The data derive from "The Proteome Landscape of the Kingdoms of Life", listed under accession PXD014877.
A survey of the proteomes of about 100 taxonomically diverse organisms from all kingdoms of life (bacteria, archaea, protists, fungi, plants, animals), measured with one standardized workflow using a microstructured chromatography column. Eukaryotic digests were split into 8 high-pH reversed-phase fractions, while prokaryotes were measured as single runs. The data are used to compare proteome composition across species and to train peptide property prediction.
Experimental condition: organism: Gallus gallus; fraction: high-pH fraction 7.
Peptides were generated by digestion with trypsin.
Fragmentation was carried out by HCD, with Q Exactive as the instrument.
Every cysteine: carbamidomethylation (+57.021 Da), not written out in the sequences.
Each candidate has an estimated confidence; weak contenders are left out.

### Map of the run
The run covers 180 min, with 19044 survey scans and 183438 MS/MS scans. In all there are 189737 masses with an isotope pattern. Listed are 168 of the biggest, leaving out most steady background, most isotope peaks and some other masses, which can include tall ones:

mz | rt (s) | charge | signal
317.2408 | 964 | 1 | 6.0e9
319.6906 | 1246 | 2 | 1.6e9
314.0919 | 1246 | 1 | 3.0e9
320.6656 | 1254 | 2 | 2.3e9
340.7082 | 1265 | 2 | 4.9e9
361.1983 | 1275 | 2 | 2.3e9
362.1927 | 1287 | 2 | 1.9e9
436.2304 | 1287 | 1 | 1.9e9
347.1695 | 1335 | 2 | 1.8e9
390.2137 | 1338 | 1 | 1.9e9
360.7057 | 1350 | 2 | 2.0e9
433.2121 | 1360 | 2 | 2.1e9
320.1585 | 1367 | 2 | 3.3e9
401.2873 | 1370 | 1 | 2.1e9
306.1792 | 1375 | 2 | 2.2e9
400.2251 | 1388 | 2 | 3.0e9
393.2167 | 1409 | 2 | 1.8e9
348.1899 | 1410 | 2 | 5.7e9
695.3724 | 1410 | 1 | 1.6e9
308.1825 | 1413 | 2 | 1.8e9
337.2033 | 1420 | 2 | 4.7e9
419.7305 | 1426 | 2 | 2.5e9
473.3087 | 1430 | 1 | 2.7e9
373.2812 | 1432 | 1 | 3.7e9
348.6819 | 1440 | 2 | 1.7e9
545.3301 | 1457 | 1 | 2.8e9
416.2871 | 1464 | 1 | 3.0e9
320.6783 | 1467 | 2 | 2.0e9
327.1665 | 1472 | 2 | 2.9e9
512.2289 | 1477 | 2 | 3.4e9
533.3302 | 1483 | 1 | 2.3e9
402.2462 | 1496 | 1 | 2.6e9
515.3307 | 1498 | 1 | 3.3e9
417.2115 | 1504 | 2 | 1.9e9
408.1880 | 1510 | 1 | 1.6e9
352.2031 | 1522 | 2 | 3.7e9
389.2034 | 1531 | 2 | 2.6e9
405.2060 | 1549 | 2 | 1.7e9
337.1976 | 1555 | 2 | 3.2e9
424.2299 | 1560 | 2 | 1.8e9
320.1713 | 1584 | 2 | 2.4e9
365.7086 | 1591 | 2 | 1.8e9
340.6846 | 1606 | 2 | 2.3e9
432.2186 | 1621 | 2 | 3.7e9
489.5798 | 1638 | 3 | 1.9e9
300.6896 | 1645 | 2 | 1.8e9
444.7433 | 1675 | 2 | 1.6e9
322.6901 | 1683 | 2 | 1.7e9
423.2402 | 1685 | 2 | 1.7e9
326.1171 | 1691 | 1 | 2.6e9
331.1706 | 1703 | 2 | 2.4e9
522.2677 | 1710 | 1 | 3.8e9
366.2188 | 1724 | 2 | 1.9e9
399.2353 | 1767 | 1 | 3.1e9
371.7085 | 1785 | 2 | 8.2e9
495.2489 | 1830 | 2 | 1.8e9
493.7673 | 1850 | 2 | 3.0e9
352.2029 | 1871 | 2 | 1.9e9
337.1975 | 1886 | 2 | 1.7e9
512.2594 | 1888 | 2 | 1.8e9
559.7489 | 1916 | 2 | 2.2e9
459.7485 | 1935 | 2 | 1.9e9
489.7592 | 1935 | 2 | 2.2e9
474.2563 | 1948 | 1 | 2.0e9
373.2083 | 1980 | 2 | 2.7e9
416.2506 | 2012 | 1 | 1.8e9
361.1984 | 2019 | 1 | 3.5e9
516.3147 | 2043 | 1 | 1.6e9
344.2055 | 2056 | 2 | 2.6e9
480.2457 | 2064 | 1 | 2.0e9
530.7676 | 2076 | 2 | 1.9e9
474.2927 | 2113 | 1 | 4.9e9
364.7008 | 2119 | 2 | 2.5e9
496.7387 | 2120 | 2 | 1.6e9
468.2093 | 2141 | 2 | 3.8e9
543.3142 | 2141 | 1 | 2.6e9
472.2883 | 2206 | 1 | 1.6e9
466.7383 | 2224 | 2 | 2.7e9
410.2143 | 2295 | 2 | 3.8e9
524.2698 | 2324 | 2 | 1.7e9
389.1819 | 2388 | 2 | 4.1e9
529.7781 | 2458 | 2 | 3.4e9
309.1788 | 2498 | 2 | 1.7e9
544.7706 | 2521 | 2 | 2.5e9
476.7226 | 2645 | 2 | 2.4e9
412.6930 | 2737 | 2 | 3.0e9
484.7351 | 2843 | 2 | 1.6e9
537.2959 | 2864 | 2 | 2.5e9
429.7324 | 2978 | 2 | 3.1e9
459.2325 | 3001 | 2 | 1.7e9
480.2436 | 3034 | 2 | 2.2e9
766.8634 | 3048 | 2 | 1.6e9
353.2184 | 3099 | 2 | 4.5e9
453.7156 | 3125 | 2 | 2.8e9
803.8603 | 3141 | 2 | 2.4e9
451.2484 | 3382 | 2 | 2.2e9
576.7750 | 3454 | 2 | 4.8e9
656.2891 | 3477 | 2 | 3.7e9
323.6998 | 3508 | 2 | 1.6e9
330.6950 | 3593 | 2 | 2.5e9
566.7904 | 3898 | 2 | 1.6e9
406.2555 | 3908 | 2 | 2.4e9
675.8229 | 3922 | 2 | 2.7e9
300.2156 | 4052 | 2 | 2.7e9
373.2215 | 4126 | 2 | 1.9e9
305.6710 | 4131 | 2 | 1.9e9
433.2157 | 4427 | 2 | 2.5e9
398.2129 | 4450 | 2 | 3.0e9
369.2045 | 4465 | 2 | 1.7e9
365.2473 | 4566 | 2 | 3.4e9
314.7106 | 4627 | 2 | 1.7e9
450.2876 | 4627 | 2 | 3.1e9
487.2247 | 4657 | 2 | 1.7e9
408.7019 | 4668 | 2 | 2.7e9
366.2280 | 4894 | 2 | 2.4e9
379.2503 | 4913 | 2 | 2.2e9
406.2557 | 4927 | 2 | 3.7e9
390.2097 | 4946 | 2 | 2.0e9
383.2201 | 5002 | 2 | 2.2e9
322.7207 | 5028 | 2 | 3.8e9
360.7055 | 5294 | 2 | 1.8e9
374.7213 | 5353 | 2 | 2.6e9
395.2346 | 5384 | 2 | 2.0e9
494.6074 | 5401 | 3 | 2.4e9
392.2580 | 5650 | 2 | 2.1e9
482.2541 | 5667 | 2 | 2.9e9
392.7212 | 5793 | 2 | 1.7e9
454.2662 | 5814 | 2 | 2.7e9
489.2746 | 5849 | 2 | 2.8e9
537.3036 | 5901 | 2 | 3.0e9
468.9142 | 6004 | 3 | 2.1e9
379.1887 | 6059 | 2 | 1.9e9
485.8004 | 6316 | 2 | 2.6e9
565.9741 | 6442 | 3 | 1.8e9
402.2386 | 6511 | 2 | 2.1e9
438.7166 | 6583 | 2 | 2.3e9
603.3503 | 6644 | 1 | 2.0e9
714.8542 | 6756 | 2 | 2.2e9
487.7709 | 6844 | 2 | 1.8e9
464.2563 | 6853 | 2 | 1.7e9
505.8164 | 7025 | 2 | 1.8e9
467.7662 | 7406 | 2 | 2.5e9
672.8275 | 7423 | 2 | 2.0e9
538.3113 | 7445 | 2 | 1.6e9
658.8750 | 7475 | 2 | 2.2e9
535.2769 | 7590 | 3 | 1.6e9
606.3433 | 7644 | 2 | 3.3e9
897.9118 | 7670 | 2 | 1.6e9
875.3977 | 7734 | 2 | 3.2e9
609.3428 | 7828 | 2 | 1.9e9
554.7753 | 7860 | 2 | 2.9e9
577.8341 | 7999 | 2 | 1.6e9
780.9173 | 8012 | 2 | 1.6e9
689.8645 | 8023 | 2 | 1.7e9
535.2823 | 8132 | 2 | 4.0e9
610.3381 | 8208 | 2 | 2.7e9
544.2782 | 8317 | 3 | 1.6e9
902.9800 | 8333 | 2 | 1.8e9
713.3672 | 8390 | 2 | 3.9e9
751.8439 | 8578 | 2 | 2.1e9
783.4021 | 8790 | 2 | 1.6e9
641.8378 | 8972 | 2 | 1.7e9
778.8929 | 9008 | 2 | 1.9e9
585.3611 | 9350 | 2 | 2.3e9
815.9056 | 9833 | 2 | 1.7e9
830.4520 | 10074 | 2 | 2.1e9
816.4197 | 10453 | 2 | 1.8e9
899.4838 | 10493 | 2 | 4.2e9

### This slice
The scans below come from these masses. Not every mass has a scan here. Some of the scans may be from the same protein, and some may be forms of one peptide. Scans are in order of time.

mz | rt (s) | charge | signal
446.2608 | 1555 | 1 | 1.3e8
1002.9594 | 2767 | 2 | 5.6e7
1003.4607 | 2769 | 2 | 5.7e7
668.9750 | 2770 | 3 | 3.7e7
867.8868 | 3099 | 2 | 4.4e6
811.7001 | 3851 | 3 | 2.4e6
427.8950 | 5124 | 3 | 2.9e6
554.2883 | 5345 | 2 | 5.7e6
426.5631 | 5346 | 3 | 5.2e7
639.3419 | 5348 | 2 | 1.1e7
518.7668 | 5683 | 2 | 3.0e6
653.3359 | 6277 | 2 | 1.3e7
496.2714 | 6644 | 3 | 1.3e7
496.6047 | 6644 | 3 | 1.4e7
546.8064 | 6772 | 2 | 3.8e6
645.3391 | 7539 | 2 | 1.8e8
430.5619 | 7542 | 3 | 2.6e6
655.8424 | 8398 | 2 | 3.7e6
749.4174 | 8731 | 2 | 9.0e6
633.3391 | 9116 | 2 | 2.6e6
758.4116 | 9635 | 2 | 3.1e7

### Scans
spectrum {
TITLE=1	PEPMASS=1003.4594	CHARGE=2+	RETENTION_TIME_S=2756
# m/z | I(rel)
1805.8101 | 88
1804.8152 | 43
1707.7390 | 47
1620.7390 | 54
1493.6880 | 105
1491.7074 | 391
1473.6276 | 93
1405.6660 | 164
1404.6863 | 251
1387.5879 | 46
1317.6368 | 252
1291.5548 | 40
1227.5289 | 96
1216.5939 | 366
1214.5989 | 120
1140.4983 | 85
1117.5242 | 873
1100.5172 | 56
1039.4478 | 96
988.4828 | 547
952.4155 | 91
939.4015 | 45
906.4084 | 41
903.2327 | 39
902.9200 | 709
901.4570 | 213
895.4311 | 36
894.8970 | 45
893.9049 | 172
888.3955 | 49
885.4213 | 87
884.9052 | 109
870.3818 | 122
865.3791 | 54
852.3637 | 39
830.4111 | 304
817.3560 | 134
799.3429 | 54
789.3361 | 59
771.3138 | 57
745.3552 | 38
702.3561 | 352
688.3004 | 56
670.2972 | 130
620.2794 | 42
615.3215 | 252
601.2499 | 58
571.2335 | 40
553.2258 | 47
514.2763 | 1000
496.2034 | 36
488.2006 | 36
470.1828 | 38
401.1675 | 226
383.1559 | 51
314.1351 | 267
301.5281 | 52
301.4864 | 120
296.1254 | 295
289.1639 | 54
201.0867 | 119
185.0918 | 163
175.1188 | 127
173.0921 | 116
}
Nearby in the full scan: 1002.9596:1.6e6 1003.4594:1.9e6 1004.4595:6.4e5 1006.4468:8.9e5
Possible sequences:
1) AEPSESSTVESAQSTPQNR as its M+1 isotope, 0.99
Source protein: PDS5 cohesin associated factor B (PDS5B, A0A8V0XT87)
Marked peaks:
y4	514.2763
y10	1117.5242
y17++	902.9200
y9	988.4828
y14	1491.7074
y11	1216.5939
y6	702.3561
y7	830.4111
EPS-H2O internal	296.1254
EPS internal	314.1351
y12	1317.6368
y5	615.3215
y13	1404.6863
PSES internal	401.1675
y8	901.4570
y17-H2O++	893.9049
PS internal	185.0918
y1	175.1188
b9-H2O	870.3818
b2	201.0867
a2	173.0921
b15-H2O	1473.6276
y17 13C	1805.8101
b8	789.3361
b6	601.2499
b8-H2O	771.3138
y10-NH3	1100.5172
y15	1620.7390
y2	289.1639
b9	888.3955
y17	1804.8152
b5-H2O	496.2034
PSESS internal	488.2006

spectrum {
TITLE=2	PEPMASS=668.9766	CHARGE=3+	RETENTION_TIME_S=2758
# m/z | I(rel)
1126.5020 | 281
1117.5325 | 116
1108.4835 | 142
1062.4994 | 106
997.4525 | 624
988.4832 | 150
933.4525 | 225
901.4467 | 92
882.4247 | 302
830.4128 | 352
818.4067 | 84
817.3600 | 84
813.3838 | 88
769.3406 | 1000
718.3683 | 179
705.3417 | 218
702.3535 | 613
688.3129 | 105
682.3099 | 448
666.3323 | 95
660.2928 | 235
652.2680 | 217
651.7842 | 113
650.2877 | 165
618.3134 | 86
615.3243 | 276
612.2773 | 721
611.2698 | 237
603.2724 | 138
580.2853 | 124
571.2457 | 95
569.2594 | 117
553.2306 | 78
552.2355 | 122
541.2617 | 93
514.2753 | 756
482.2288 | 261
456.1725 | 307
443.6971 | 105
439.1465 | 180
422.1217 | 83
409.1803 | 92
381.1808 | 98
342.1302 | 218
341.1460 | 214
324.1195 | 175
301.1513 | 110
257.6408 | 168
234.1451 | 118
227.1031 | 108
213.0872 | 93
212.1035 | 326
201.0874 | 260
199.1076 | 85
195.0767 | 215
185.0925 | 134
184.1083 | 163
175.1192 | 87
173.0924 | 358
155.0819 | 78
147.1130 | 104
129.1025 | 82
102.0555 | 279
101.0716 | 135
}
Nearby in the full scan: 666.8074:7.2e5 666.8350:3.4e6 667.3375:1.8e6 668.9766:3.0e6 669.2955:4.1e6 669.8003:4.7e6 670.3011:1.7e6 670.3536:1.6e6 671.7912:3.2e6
Possible sequences:
1) AEPSESSTVESAQSTPQNR, 0.99
Source protein: PDS5 cohesin associated factor B (PDS5B, A0A8V0XT87)
Marked peaks:
y4	514.2753
y6	702.3535
a2	173.0924
y7	830.4128
imm(E)	102.0555
y5	615.3243
b2	201.0874
y4++	257.6408
y9	988.4832
imm(Q)	101.0716
y10	1117.5325
y8	901.4467
y7-NH3	813.3838
y1	175.1192
Likely also present: NPEDLSAETM(+15.99)SK (2+), giving y1 147.1130, b2 212.1035, y2 234.1451, b3 341.1460, y3 381.1808, b4 456.1725, y4 482.2288, b5 569.2594, y5 611.2698, y6 682.3099, y7 769.3406, y8 882.4247, y9 997.4525, y10 1126.5020

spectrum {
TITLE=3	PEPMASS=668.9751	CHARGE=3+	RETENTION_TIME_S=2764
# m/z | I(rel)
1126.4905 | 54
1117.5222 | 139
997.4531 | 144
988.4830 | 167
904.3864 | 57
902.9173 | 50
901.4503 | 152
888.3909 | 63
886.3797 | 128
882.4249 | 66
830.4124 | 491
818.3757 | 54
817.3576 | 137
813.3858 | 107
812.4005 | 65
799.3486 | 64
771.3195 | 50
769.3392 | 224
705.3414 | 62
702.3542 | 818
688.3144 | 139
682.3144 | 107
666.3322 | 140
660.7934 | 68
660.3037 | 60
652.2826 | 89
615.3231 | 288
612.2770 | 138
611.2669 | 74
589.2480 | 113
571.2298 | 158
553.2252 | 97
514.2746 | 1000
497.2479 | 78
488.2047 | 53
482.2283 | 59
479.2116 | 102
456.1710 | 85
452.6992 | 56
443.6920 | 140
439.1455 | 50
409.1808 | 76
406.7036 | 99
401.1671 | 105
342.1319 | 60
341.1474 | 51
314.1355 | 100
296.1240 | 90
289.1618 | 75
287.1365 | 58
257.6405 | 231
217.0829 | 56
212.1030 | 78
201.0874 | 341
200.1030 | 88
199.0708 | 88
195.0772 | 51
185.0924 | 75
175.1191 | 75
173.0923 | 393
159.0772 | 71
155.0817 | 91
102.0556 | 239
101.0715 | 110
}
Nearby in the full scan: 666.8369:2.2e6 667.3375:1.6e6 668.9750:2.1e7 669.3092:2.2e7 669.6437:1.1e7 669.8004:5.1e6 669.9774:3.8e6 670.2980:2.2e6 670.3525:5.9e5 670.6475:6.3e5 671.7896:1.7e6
The same precursor as scan 2 and at about the same time. The peaks in common include that scan's y4, y4++, y5, y6, y7, y8, y9 and y10.
Possible sequences:
1) AEPSESSTVESAQSTPQNR, 0.99
Source protein: PDS5 cohesin associated factor B (PDS5B, A0A8V0XT87)
Marked peaks:
y4	514.2746
y6	702.3542
y7	830.4124
a2	173.0923
b2	201.0874
y5	615.3231
imm(E)	102.0556
y4++	257.6405
y9	988.4830
y8	901.4503
y10	1117.5222
PSESST internal	589.2480
imm(Q)	101.0715
y7-NH3	813.3858
PSES internal	401.1671
EPS internal	314.1355
y7-H2O++	406.7036
EPS-H2O internal	296.1240
SE-H2O internal	199.0708
AQ internal	200.1030
y4-NH3	497.2479
y1	175.1191
PS internal	185.0924
y2	289.1618
SA internal	159.0772
y7-H2O	812.4005
b9	888.3909
SAQ internal	287.1365
SE internal	217.0829
y17++	902.9173
b8-H2O	771.3195
Likely also present: NPEDLSAETM(+15.99)SK (2+), giving b2 212.1030, b3 341.1474, b4 456.1710, y4 482.2283, y5 611.2669, y7 769.3392, y8 882.4249, y9 997.4531, y10 1126.4905

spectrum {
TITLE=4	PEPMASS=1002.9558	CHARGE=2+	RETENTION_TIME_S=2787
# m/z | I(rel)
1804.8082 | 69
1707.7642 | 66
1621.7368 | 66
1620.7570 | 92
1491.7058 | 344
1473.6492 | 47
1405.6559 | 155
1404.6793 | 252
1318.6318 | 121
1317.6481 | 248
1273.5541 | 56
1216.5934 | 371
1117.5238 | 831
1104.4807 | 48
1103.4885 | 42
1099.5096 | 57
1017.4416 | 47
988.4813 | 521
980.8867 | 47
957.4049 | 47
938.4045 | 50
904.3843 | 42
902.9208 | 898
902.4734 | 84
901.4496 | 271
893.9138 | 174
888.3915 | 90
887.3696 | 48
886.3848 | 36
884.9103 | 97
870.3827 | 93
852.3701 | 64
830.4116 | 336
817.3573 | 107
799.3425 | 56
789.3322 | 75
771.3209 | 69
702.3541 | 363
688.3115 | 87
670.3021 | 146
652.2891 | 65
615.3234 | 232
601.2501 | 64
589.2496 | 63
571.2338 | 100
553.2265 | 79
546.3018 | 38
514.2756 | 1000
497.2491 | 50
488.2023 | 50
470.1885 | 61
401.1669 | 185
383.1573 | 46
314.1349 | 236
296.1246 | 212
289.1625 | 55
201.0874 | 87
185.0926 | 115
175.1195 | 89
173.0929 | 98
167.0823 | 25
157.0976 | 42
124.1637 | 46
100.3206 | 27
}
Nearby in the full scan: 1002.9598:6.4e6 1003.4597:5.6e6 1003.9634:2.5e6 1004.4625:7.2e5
The same neutral mass as scan 3, at another charge and at about the same time. The peaks in common include scan 3's y4, y5, y6, y7, y8, y9, y10 and y17++.
Possible sequences:
1) AEPSESSTVESAQSTPQNR, 0.99
Source protein: PDS5 cohesin associated factor B (PDS5B, A0A8V0XT87)
Marked peaks:
y4	514.2756
y17++	902.9208
y10	1117.5238
y9	988.4813
y11	1216.5934
y6	702.3541
y14	1491.7058
y7	830.4116
y8	901.4496
y13	1404.6793
y12	1317.6481
EPS internal	314.1349
y5	615.3234
EPS-H2O internal	296.1246
PSES internal	401.1669
y17-H2O++	893.9138
PS internal	185.0926
a2	173.0929
b9-H2O	870.3827
y15	1620.7570
b9	888.3915
y1	175.1195
b2	201.0874
b8	789.3322
b8-H2O	771.3209
y16	1707.7642
b6	601.2501
PSESST internal	589.2496
y10-H2O	1099.5096
y2	289.1625
PSESS internal	488.2023
y4-NH3	497.2491
b11	1104.4807
b15-H2O	1473.6492
b10	1017.4416
PS-CO internal	157.0976
PS-H2O internal	167.0823

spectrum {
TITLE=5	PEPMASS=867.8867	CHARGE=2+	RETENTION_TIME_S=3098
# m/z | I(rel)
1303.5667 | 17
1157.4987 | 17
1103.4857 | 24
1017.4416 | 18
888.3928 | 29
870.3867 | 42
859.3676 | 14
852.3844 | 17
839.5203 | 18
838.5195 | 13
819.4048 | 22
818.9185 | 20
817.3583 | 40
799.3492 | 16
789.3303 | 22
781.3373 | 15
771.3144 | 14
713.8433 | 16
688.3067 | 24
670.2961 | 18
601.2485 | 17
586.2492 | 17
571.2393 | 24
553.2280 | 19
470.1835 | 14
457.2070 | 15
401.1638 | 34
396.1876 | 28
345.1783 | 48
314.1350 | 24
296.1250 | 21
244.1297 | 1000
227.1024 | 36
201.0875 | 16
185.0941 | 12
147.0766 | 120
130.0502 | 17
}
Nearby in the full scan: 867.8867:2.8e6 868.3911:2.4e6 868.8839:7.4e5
Against scan 4, this peptide measures about 270.14 Da lighter. Recurring here: that scan's b2, b6, b8, b9 and b10. Shifted by that mass: that scan's y4 to 244.1297 (y2 here), y5 to 345.1783 (y3 here).
Possible sequences:
1) AEPSESSTVESAQSTPQ, 0.99
Source protein: PDS5 cohesin associated factor B (PDS5B, A0A8V0XT87)
Marked peaks:
y2	244.1297
y1	147.0766
y3	345.1783
b9-H2O	870.3867
y2-NH3	227.1024
b9	888.3928
EPS internal	314.1350
b8	789.3303
EPS-H2O internal	296.1250
b10	1017.4416
b6	601.2485
b12-H2O	1157.4987
b13	1303.5667
y1-NH3	130.0502
b2	201.0875
precursor-NH3++	859.3676
b8-H2O	771.3144
PS internal	185.0941

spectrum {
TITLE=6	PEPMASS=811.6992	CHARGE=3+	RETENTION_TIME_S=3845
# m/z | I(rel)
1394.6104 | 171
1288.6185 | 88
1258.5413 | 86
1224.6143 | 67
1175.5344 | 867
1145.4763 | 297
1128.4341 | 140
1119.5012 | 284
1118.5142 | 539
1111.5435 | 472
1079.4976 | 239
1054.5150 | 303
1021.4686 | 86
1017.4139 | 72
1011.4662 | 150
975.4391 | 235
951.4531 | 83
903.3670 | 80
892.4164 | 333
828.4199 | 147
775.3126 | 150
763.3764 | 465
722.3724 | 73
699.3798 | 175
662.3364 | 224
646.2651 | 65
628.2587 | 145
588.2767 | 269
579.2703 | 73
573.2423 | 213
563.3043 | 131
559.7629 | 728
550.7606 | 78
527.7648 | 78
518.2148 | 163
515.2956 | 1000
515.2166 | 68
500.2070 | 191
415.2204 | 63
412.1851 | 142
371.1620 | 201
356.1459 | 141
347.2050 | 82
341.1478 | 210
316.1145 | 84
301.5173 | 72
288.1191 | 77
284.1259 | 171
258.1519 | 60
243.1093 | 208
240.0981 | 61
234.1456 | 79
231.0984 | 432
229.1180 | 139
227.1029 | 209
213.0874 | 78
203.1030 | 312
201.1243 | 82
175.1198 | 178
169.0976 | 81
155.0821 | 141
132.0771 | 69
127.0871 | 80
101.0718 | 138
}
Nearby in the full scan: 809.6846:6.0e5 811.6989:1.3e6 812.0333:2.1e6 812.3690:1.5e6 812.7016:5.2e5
Possible sequences:
1) TESAEQEQNQLGPEETM(+15.99)PATAR, 0.99
Source protein: Bromodomain-containing protein 8 (BRD8, A0A8V0Y8J7)
Marked peaks:
y5	515.2956
y11	1175.5344
y10++	559.7629
y10	1118.5142
y11-CH4SO	1111.5435
y7	763.3764
b2	231.0984
y8	892.4164
a2	203.1030
y10-CH4SO	1054.5150
b10	1145.4763
y11++	588.2767
y6	662.3364
PE internal	227.1029
QN internal	243.1093
b4-H2O	371.1620
b5-H2O	500.2070
y1	175.1198
y7-CH4SO	699.3798
b13-H2O	1394.6104
GPE internal	284.1259
b5	518.2148
b7	775.3126
y8-CH4SO	828.4199
b6-H2O	628.2587
GP internal	155.0821
PEE internal	356.1459
b10-NH3	1128.4341
imm(Q)	101.0718
y12	1288.6185
y9	1021.4686
b11	1258.5413
y3	347.2050
PA internal	169.0976
GP-CO internal	127.0871
b8	903.3670
y10-CH4SO++	527.7648
b2-H2O	213.0874
y10-H2O++	550.7606
ESA internal	288.1191
y11-H2O++	579.2703
b9	1017.4139
b6	646.2651
y5++	258.1519

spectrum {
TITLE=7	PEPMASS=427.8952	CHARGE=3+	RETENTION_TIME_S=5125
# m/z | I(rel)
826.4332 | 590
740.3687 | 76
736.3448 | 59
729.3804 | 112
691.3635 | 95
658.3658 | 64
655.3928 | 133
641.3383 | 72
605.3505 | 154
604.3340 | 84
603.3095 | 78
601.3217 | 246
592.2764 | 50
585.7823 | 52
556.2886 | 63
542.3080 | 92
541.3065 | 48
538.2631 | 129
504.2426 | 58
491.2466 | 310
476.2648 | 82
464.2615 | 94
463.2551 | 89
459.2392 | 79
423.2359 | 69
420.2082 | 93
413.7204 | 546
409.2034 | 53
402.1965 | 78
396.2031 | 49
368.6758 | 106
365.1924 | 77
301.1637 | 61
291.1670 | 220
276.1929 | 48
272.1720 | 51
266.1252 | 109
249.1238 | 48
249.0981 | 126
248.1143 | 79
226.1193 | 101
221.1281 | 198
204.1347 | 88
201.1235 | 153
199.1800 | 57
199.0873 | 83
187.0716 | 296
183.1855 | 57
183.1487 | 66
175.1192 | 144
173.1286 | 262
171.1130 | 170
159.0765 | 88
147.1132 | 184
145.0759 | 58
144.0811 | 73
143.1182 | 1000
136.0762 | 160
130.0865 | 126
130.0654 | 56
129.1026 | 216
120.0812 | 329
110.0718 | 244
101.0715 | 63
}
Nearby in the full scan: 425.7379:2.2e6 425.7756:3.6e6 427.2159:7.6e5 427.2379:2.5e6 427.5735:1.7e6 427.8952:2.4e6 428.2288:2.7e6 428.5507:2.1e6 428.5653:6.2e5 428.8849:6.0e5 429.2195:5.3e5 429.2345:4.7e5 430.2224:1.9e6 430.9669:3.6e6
Possible sequences:
1) GLGEVPQHVW(+3.99)R, 0.90
Source protein: Leucine-rich repeat-containing protein 40 (LRRC40, Q5ZLN0)
Marked peaks:
a2	143.1182
y6	826.4332
y6++	413.7204
y4	601.3217
imm(H)	110.0718
b2	171.1130
y1	175.1192
y5	729.3804
y3	464.2615
y7++	463.2551
y2	365.1924
precursor++	641.3383
y9++	556.2886
imm(Q)	101.0715
y4++	301.1637

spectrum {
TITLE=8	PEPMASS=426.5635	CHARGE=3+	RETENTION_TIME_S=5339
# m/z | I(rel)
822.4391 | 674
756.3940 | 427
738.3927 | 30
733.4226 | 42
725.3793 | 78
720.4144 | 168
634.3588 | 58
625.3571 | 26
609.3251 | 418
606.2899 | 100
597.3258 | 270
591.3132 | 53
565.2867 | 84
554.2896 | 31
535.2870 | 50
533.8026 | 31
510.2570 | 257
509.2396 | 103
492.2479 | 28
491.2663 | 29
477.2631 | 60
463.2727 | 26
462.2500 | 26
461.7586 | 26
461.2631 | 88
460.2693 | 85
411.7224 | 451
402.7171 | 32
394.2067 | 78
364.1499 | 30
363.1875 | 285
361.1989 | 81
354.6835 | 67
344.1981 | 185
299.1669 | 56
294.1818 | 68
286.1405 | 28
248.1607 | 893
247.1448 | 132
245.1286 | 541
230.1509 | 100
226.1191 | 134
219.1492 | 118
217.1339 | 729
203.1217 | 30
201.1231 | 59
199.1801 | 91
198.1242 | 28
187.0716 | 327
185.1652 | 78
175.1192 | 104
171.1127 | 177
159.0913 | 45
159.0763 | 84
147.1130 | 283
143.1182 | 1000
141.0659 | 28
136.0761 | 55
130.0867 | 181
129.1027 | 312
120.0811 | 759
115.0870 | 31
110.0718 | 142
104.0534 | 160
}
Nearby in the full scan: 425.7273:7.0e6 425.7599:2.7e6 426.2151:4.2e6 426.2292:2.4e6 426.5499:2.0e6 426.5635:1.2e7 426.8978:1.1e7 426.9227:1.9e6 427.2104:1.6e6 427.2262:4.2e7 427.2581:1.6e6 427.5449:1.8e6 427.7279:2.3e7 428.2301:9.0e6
Against scan 7, this peptide measures about 4.00 Da lighter. Shared peaks include that scan's b2 and y1. Moved by the same mass, divided by the ion's charge: scan 7's y2 to 361.1989, y3 to 460.2693, y4 to 597.3258, y4++ to 299.1669, y5 to 725.3793.
Possible sequences:
1) GLGEVPQHVWR, 0.99
Source protein: Leucine-rich repeat-containing protein 40 (LRRC40, Q5ZLN0)
Marked peaks:
a2	143.1182
y6	822.4391
y6++	411.7224
y4	597.3258
b2	171.1127
imm(H)	110.0718
y1	175.1192
y3	460.2693
y2	361.1989
y5	725.3793
y5-NH3++	354.6835
y4++	299.1669
b6-H2O	535.2870
imm(W)	159.0913
y9++	554.2896
GEV internal	286.1405
VPQH internal	462.2500

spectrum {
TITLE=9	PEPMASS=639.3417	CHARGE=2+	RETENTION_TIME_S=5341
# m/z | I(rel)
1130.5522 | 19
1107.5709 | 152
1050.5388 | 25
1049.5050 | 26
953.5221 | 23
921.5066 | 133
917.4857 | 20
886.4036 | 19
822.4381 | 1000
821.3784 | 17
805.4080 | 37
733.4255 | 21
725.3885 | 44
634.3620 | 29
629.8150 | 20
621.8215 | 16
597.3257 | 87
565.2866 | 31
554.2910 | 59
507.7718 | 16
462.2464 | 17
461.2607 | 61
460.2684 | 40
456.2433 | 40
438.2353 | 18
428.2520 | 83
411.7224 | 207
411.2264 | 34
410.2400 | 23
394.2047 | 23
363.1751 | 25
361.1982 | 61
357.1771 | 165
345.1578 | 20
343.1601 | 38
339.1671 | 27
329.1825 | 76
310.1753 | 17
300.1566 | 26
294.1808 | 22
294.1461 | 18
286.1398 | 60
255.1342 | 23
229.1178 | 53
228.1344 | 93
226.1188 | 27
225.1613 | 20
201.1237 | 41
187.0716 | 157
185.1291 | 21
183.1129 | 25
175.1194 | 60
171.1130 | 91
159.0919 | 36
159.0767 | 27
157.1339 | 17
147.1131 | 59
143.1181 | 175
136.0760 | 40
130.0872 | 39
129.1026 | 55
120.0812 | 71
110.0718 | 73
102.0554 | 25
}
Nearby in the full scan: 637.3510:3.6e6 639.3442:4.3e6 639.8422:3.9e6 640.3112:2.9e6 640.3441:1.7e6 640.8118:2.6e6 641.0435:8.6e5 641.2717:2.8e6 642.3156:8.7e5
The same neutral mass as scan 8, at another charge and at about the same time. Shared peaks include scan 8's y1, y2, y3, y4, y5, y6, y6++ and y9++.
Possible sequences:
1) GLGEVPQHVWR, 0.99
Source protein: Leucine-rich repeat-containing protein 40 (LRRC40, Q5ZLN0)
Marked peaks:
y6	822.4381
y6++	411.7224
a2	143.1181
b4	357.1771
GE internal	187.0716
y9	1107.5709
y7	921.5066
b3	228.1344
b2	171.1130
y4	597.3257
a5	428.2520
a4	329.1825
imm(H)	110.0718
y2	361.1982
y7++	461.2607
y1	175.1194
GEV internal	286.1398
y9++	554.2910
EV internal	229.1178
y5	725.3885
EV-CO internal	201.1237
y3	460.2684
b5	456.2433
y6-NH3	805.4080
imm(W)	159.0919
GE-CO internal	159.0767
b4-H2O	339.1671
PQ internal	226.1188
LGE internal	300.1566
imm(E)	102.0554
PQH internal	363.1751
b9	917.4857
b5-H2O	438.2353
VPQH internal	462.2464

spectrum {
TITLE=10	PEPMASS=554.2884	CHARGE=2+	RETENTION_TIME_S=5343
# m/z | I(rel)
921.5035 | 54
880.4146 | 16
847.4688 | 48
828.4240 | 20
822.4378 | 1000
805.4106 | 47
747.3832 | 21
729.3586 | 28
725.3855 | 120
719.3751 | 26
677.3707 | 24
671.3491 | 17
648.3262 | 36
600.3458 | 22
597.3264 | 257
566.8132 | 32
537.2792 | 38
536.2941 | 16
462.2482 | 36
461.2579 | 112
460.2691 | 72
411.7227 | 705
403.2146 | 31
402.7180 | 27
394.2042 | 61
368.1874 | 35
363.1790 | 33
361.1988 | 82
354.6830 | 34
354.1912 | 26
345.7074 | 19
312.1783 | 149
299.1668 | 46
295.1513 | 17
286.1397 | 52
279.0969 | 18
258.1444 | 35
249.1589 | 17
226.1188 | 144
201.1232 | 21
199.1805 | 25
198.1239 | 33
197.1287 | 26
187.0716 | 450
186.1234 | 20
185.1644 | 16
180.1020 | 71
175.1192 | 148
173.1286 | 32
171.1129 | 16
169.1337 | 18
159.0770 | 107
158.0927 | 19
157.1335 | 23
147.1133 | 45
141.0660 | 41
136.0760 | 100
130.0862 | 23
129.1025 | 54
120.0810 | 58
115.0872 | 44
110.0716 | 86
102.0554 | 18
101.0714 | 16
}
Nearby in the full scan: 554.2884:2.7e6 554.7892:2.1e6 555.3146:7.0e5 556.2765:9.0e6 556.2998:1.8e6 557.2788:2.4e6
Compared with scan 8, the neutral mass is about 170.11 Da lighter. The two peak together, so the shorter may have broken off the longer in the ion source. Recurring here: scan 8's y1, y2, y3, y4, y4++, y5, y6 and y6++.
Possible sequences:
1) GEVPQHVWR, 0.99
Source protein: Leucine-rich repeat-containing protein 40 (LRRC40, Q5ZLN0)
Marked peaks:
y6	822.4378
y6++	411.7227
b2	187.0716
y4	597.3264
y1	175.1192
PQ internal	226.1188
y5	725.3855
y7++	461.2579
a2	159.0770
imm(H)	110.0716
y2	361.1988
y3	460.2691
y7	921.5035
b3	286.1397
y6-NH3	805.4106
y4++	299.1668
VPQH internal	462.2482
PQHVW internal	648.3262
a3	258.1444
y5-NH3++	354.6830
PQ-CO internal	198.1239
PQH internal	363.1790
VP internal	197.1287
b7	747.3832
y1-NH3	158.0927
imm(E)	102.0554
VP-CO internal	169.1337
imm(Q)	101.0714

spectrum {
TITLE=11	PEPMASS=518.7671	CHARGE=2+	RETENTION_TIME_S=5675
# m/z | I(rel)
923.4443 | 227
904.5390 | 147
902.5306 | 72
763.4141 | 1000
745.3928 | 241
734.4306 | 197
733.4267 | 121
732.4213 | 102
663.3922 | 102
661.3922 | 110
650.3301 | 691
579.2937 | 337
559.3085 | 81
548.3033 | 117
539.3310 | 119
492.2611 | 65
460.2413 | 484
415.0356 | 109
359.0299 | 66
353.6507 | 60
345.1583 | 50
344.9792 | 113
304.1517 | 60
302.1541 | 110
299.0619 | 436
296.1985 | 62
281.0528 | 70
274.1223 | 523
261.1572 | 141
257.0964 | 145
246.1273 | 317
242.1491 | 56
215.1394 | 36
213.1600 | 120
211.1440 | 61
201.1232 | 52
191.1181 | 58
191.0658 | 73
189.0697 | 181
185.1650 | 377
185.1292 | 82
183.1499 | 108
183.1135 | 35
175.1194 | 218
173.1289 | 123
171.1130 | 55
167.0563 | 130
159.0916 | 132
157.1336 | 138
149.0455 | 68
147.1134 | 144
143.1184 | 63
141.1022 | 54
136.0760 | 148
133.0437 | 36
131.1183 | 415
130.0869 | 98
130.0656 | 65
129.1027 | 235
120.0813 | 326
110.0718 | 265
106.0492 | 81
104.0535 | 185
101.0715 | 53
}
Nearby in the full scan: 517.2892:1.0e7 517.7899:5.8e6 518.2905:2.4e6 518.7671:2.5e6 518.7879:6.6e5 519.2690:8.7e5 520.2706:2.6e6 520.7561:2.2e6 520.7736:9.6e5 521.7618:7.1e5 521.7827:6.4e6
Possible sequences:
1) LCLASSVMR, 0.99
Source protein: Bromodomain-containing protein 8 (BRD8, A0A8V0Y8J7)
Marked peaks:
y7	763.4141
y6	650.3301
b2	274.1223
y5	579.2937
a2	246.1273
y8	923.4443
y1	175.1194
imm(M)	104.0535
y4	492.2611
CLA internal	345.1583
imm(C(cam))	133.0437

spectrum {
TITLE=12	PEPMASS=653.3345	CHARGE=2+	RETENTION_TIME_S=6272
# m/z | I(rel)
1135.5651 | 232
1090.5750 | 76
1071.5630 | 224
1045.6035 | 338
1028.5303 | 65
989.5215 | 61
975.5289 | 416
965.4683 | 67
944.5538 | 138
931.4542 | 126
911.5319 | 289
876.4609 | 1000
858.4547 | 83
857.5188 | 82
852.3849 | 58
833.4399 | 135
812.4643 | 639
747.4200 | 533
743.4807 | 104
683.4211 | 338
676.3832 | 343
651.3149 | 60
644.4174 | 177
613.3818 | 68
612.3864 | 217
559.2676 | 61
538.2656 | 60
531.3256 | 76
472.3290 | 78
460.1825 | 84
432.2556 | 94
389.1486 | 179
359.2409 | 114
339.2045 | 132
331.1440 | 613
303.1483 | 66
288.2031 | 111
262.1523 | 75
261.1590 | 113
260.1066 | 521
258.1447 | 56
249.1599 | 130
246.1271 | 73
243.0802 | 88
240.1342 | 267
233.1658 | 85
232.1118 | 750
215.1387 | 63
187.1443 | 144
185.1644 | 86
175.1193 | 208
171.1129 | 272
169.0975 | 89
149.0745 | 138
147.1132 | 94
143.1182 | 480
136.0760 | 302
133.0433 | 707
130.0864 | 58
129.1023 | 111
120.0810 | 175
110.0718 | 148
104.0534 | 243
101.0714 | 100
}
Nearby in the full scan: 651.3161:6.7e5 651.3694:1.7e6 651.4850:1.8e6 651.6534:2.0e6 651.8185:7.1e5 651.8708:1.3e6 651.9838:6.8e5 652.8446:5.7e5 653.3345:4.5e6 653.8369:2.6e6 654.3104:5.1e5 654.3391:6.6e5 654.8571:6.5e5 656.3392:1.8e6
Possible sequences:
1) AVCVEAGM(+15.99)IALR, 0.85
2) AVCVEAGM(+15.99)LALR, 0.15
The I/L forms fit the peaks equally well.
Source protein: 26S proteasome regulatory subunit 6A (Psmc3, O88685, Mus musculus) (or a close relative)
Marked peaks under the best match:
y8	876.4609
imm(C(cam))	133.0433
y8-CH4SO	812.4643
b3	331.1440
y7	747.4200
a2	143.1182
y9	975.5289
y6	676.3832
y7-CH4SO	683.4211
y9-CH4SO	911.5319
b2	171.1129
imm(M)	104.0534
y10	1135.5651
y10-CH4SO	1071.5630
y6-CH4SO	612.3864
y1	175.1193
CVE internal	389.1486
y3	359.2409
y2	288.2031
y8-H2O	858.4547
y4	472.3290
a3	303.1483

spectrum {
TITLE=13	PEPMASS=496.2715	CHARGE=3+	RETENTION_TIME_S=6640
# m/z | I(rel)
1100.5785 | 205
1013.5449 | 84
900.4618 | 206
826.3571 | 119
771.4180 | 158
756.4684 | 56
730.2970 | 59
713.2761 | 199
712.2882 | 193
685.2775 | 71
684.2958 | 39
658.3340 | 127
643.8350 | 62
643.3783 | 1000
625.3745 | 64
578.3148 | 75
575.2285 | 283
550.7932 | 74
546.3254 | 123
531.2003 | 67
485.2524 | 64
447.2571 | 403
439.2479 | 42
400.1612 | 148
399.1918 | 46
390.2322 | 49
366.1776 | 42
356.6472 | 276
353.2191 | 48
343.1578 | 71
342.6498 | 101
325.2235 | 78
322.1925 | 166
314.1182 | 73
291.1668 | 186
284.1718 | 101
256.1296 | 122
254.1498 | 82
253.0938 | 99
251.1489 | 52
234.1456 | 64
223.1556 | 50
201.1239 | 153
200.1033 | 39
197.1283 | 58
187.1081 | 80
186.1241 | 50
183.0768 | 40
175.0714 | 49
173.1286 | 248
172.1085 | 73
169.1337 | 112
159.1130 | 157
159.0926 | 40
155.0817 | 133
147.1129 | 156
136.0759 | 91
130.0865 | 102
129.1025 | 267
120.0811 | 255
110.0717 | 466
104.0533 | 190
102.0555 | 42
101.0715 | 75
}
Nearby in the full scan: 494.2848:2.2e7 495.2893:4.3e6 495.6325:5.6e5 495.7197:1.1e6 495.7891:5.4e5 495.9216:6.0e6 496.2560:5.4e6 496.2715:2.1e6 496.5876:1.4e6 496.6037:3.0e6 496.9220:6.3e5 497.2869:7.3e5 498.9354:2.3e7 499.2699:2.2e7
Possible sequences:
1) ISSVSLELCTLHK, 0.99
Source protein: Leucine-rich repeat-containing protein 40 (LRRC40, Q5ZLN0)
Marked peaks:
imm(H)	110.0717
y1-H2O	129.1025
a2	173.1286
y7	900.4618
y9	1100.5785
y6	771.4180
y1	147.1129
b2	201.1239
y5	658.3340
y1-NH3	130.0865
y2	284.1718
y8	1013.5449
y9++	550.7932
imm(E)	102.0555

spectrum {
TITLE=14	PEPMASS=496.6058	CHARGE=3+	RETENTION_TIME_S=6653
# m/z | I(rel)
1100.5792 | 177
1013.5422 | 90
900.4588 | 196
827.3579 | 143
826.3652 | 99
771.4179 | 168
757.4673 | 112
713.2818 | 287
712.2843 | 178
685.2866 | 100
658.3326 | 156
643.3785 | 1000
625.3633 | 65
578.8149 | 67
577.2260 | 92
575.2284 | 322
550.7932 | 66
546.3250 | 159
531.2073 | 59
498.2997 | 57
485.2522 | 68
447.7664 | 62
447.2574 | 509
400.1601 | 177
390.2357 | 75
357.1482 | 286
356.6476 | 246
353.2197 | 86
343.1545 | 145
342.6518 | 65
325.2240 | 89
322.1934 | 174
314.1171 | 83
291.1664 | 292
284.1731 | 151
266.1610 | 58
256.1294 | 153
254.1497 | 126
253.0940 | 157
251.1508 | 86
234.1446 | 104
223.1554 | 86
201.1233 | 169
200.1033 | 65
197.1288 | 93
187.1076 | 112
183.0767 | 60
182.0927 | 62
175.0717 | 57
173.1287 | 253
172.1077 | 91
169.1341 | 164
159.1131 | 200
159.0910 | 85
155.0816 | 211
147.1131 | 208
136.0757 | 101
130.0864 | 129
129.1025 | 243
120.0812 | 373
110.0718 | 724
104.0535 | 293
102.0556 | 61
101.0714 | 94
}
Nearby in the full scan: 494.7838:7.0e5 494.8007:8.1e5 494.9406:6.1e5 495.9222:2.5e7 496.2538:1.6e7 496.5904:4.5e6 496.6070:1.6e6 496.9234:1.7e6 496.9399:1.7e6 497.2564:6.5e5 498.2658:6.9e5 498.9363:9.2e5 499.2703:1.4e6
Possible sequences:
1) ISSVSLELCTLHK as its M+1 isotope, 0.99
Source protein: Leucine-rich repeat-containing protein 40 (LRRC40, Q5ZLN0)
Marked peaks:
imm(H)	110.0718
a2	173.1287
y1-H2O	129.1025
y1	147.1131
y7	900.4588
y9	1100.5792
b2	201.1233
y6	771.4179
y5	658.3326
y2	284.1731
y1-NH3	130.0864
y8	1013.5422
y9++	550.7932
imm(E)	102.0556
y2-H2O	266.1610
y4	498.2997

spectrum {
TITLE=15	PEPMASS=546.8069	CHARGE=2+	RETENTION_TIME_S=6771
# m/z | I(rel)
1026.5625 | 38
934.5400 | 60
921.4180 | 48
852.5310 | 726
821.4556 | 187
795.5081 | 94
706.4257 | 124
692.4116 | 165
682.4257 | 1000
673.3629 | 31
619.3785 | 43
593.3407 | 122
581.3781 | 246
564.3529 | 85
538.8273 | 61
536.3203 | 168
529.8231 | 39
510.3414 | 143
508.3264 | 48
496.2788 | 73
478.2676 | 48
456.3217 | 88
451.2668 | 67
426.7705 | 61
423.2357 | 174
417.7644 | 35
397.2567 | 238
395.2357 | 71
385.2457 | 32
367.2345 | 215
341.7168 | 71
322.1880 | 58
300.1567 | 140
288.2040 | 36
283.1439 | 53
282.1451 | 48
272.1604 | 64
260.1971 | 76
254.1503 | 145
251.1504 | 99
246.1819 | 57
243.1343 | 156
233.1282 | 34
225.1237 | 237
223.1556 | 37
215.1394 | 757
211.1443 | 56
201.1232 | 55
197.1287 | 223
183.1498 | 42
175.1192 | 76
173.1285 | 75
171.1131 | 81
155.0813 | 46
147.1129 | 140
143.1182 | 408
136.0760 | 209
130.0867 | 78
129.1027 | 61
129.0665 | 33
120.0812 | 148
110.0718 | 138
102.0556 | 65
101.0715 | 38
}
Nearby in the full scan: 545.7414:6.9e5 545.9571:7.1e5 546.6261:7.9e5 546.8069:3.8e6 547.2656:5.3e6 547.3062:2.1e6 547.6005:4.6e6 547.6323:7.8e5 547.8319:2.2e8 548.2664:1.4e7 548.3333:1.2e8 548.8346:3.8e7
Possible sequences:
1) ASLEQLYLR, 0.90
Source protein: Leucine-rich repeat-containing protein 40 (LRRC40, Q5ZLN0)
Marked peaks:
imm(Y)	136.0760
y6	821.4556
y5	692.4116
b3-H2O	254.1503
y4	564.3529
y1	175.1192
y3	451.2668
imm(E)	102.0556
b3	272.1604
y7	934.5400
imm(Q)	101.0715
y2	288.2040

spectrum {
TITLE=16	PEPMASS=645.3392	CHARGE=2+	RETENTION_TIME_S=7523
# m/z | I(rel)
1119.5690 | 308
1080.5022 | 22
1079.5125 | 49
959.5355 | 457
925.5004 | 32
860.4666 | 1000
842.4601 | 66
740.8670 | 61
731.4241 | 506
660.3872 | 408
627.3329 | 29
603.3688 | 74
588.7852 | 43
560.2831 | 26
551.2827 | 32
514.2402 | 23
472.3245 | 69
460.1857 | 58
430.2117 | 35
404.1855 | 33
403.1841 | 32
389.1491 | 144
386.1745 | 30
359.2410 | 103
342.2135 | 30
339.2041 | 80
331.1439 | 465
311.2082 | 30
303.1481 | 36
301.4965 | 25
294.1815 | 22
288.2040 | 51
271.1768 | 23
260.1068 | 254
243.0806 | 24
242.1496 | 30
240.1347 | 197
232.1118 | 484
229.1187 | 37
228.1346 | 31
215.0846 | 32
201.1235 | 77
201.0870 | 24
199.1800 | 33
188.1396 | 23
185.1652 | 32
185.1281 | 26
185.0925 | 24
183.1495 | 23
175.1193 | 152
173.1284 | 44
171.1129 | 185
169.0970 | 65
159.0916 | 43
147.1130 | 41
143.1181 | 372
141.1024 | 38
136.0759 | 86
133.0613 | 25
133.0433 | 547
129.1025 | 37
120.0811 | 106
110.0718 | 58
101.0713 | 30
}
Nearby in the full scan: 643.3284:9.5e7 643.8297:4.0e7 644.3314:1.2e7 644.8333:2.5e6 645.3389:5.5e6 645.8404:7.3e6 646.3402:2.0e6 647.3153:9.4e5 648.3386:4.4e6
Relative to scan 12, this peptide measures about 15.99 Da lighter. Shared peaks include that scan's b2, b3, y1, y2, y3 and y4. Moved by the same mass: scan 12's y6 to 660.3872, y7 to 731.4241, y8 to 860.4666, y9 to 959.5355, y10 to 1119.5690.
Possible sequences:
1) AVCVEAGMIALR, 0.85
2) AVCVEAGMLALR, 0.15
The I/L forms fit the peaks equally well.
Source protein: 26S proteasome regulatory subunit 6A (Psmc3, O88685, Mus musculus) (or a close relative)
Marked peaks under the best match:
y8	860.4666
imm(C(cam))	133.0433
y7	731.4241
VC-CO internal	232.1118
b3	331.1439
y9	959.5355
y6	660.3872
a2	143.1181
y10	1119.5690
VC internal	260.1068
b2	171.1129
y1	175.1193
CVE internal	389.1491
y3	359.2410
VE-CO internal	201.1235
y5	603.3688
y4	472.3245
y8-H2O	842.4601
CVEA internal	460.1857
y2	288.2040
VE internal	229.1187
a3	303.1481
b4	430.2117
y10-H2O++	551.2827
y3-NH3	342.2135
y10++	560.2831
IA internal	185.1281
EA internal	201.0870
y2-NH3	271.1768

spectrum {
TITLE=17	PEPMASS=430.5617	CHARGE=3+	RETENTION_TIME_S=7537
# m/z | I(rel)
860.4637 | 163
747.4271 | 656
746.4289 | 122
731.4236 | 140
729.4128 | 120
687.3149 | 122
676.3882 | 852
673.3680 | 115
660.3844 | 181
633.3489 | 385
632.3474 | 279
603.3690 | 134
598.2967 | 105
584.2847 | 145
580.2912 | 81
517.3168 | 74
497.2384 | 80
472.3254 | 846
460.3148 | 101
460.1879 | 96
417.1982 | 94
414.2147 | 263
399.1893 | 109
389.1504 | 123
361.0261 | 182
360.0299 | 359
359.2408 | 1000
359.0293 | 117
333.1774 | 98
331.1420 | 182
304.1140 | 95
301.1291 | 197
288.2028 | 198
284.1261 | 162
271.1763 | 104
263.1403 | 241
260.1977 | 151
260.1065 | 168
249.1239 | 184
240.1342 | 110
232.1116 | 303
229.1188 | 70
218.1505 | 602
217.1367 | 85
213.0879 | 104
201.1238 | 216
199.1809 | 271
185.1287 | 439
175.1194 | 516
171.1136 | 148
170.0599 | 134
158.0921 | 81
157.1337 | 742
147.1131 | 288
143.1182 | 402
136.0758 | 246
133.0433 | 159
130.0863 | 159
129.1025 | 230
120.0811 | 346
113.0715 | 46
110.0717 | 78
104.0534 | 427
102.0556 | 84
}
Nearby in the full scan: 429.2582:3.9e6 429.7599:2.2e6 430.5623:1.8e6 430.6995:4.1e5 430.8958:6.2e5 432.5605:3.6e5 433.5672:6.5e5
The same neutral mass as scan 16, at another charge and at about the same time. Recurring here: that scan's y1, y2, y3, y4, y5, y6, y7 and y8.
Possible sequences:
1) AVCVEAGMIALR, 0.85
2) AVCVEAGMLALR, 0.15
The I/L forms fit the peaks equally well.
Source protein: 26S proteasome regulatory subunit 6A (Psmc3, O88685, Mus musculus) (or a close relative)
Marked peaks under the best match:
y3	359.2408
y4	472.3254
y1	175.1194
imm(M)	104.0534
a2	143.1182
y2	288.2028
b3	331.1420
y6	660.3844
AGM internal	260.1065
y8	860.4637
imm(C(cam))	133.0433
b2	171.1136
y7	731.4236
y5	603.3690
CVE internal	389.1504
b7	687.3149
y2-NH3	271.1763
CVEA internal	460.1879
imm(E)	102.0556
y1-NH3	158.0921

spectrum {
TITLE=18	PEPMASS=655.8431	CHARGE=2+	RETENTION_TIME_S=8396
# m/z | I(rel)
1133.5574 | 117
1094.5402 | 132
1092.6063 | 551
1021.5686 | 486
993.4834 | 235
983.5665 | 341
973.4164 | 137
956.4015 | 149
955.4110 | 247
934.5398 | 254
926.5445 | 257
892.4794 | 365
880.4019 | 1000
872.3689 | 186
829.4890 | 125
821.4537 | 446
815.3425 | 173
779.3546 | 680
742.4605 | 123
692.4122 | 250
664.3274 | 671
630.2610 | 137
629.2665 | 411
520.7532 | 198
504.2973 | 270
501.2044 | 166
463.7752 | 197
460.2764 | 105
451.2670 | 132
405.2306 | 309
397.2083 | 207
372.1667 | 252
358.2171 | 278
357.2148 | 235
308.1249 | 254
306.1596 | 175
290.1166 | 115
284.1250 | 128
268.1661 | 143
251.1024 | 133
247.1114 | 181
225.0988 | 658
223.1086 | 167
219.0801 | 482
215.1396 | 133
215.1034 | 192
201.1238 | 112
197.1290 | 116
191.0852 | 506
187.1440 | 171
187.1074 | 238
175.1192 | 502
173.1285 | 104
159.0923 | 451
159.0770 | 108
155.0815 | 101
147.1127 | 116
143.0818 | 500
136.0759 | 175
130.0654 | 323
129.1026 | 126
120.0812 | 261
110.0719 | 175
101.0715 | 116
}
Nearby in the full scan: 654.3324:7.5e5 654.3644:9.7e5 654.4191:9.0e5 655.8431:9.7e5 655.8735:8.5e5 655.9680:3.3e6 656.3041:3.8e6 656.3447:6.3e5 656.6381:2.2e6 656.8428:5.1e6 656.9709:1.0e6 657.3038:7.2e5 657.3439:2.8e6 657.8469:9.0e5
Relative to scan 15, this peptide measures about 218.07 Da heavier. Recurring here: scan 15's y1, y3, y5, y6 and y7.
Possible sequences:
1) SMASLEQLYLR, 0.99
Source protein: Leucine-rich repeat-containing protein 40 (LRRC40, Q5ZLN0)
Marked peaks:
y9	1092.6063
a2	191.0852
y1	175.1192
y8	1021.5686
b2	219.0801
y6	821.4537
y7	934.5398
y5	692.4122
imm(Y)	136.0759
y3	451.2670
imm(Q)	101.0715
b3	290.1166

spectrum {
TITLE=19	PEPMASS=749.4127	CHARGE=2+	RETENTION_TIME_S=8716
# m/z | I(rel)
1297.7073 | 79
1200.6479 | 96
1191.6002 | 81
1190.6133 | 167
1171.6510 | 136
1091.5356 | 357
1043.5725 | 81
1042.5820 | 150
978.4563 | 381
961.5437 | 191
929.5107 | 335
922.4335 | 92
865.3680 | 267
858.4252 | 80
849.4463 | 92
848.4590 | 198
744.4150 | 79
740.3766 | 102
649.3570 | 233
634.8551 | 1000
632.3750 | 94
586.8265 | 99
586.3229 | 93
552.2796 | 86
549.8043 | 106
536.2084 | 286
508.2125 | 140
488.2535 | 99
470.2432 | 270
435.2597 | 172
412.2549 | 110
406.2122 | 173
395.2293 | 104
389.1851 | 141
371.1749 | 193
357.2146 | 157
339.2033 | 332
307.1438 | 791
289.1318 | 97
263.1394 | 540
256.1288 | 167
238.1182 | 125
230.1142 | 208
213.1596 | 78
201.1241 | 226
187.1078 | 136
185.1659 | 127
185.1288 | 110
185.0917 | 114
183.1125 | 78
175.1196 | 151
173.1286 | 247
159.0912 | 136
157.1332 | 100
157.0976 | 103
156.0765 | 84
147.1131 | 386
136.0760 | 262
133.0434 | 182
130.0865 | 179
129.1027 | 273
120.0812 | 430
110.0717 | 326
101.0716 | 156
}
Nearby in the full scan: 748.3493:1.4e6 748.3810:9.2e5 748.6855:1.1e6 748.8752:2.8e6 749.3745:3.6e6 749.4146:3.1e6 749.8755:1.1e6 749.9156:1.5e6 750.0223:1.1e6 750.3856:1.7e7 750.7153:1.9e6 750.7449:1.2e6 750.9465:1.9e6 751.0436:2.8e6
Possible sequences:
1) SLPSALGQLENLQK, 0.70
Source protein: Leucine-rich repeat-containing protein 40 (LRRC40, Q5ZLN0), if the peptide is right
Marked peaks:
y1	147.1131
y8	929.5107
y1-H2O	129.1027
a2	173.1286
y12++	649.3570
b2	201.1241
y1-NH3	130.0865
imm(Q)	101.0716
y9	1042.5820
y11	1200.6479
y12	1297.7073
y6	744.4150
b2-H2O	183.1125

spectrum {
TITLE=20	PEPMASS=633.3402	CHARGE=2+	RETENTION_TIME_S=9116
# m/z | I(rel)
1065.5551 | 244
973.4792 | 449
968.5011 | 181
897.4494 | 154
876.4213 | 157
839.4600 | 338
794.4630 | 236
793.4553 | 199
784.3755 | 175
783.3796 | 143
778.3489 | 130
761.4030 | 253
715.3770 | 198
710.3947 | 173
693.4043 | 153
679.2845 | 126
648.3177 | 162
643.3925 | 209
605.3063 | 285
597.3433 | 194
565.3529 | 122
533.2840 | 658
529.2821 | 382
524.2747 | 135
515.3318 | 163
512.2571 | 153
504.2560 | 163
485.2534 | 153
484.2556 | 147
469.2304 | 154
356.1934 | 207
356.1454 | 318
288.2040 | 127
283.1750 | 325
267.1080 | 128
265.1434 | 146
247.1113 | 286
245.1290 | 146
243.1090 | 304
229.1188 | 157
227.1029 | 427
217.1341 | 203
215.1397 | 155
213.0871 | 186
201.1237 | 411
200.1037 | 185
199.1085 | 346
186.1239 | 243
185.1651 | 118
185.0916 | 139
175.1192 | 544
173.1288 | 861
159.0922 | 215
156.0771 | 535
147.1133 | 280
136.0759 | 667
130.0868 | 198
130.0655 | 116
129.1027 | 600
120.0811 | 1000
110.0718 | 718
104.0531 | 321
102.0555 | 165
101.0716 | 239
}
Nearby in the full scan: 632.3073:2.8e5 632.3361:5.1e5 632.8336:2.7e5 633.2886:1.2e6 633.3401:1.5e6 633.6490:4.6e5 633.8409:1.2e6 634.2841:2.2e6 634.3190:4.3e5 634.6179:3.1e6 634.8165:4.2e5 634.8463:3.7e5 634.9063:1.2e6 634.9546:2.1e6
Possible sequences:
1) SIPEELLQLSH, 0.99
Source protein: Leucine-rich repeat-containing protein 40 (LRRC40, Q5ZLN0)
Marked peaks:
a2	173.1288
imm(H)	110.0718
y9++	533.2840
y1	156.0771
b2	201.1237
y7	839.4600
PEE internal	356.1454
y2	243.1090
y9	1065.5551
imm(Q)	101.0716
y3	356.1934
y5	597.3433
y8	968.5011
imm(E)	102.0555
IPEE internal	469.2304
y6-NH3	693.4043
y4	484.2556
y9-H2O++	524.2747

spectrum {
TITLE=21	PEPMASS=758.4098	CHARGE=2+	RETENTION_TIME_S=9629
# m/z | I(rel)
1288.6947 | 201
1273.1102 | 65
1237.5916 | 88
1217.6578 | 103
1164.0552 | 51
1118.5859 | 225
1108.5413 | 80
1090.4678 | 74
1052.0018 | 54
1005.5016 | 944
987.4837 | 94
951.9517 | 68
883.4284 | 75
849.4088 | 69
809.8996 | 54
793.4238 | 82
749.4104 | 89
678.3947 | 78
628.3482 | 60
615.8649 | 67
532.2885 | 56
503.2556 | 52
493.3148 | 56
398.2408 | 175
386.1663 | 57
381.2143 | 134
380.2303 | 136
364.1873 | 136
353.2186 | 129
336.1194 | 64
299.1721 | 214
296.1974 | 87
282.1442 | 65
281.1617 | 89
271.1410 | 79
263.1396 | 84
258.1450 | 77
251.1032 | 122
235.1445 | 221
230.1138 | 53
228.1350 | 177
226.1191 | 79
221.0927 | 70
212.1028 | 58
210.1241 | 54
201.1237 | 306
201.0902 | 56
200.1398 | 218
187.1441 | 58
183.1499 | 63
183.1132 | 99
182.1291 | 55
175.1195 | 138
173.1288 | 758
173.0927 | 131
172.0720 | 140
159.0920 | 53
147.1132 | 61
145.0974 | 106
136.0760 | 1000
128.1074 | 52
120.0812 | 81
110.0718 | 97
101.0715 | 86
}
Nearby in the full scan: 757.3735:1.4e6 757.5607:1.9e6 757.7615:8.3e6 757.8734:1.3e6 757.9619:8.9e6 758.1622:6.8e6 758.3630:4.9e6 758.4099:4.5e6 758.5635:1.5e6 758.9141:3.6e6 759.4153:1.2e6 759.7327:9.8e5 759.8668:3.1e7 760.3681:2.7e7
Possible sequences:
1) QVAVIPDDVFSAVR, 0.99
Source protein: Leucine-rich repeat-containing protein 40 (LRRC40, Q5ZLN0)
Marked peaks:
y9	1005.5016
y10	1118.5859
a2	200.1398
b3	299.1721
y12	1288.6947
b2	228.1350
b4	398.2408
y1	175.1195
b4-H2O	380.2303
b4-NH3	381.2143
y11	1217.6578
y9-H2O	987.4837
b3-H2O	281.1617
precursor-H2O++	749.4104
a1	101.0715
y7	793.4238
imm(F)	120.0812
y6	678.3947
SAV internal	258.1450
b3-NH3	282.1442
b5-H2O	493.3148
b2-H2O	210.1241
y9++	503.2556

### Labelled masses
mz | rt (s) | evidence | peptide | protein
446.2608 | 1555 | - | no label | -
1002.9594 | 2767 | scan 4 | AEPSESSTVESAQSTPQNR | PDS5B
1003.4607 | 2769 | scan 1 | AEPSESSTVESAQSTPQNR as its M+1 isotope | PDS5B
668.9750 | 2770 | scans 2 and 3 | AEPSESSTVESAQSTPQNR | PDS5B
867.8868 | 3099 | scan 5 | AEPSESSTVESAQSTPQ | PDS5B
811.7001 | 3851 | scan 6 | TESAEQEQNQLGPEETM(+15.99)PATAR | BRD8
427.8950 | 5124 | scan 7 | GLGEVPQHVW(+3.99)R | LRRC40
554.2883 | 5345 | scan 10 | GEVPQHVWR | LRRC40
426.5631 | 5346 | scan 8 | GLGEVPQHVWR | LRRC40
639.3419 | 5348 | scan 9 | GLGEVPQHVWR | LRRC40
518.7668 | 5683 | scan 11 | LCLASSVMR | BRD8
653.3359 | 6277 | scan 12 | AVCVEAGM(+15.99)IALR | Psmc3 (or a close relative)
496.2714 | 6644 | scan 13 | ISSVSLELCTLHK | LRRC40
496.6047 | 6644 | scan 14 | ISSVSLELCTLHK as its M+1 isotope | LRRC40
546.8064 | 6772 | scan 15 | ASLEQLYLR | LRRC40
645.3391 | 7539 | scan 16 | AVCVEAGMIALR | Psmc3 (or a close relative)
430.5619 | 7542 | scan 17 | AVCVEAGMIALR | Psmc3 (or a close relative)
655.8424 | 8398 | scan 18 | SMASLEQLYLR | LRRC40
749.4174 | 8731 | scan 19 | SLPSALGQLENLQK (uncertain) | LRRC40, if the peptide is right
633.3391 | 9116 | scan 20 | SIPEELLQLSH | LRRC40
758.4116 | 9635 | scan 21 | QVAVIPDDVFSAVR | LRRC40

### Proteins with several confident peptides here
- Scans 1, 2, 3, 4 and 5: 2 peptides of PDS5 cohesin associated factor B (PDS5B, A0A8V0XT87). These scans cover residues 1355-1373 of its 1446 residues.
- Scans 6 and 11: 2 peptides of Bromodomain-containing protein 8 (BRD8, A0A8V0Y8J7). These scans cover residues 25-33 and 583-604 of its 951 residues.
- Scans 7, 8, 9, 10, 13, 14, 15, 18, 20 and 21: 7 peptides of Leucine-rich repeat-containing protein 40 (LRRC40, Q5ZLN0). These scans cover residues 47-57, 142-152, 241-251, 411-424 and 462-474 of its 603 residues. Scan 19 may belong here too.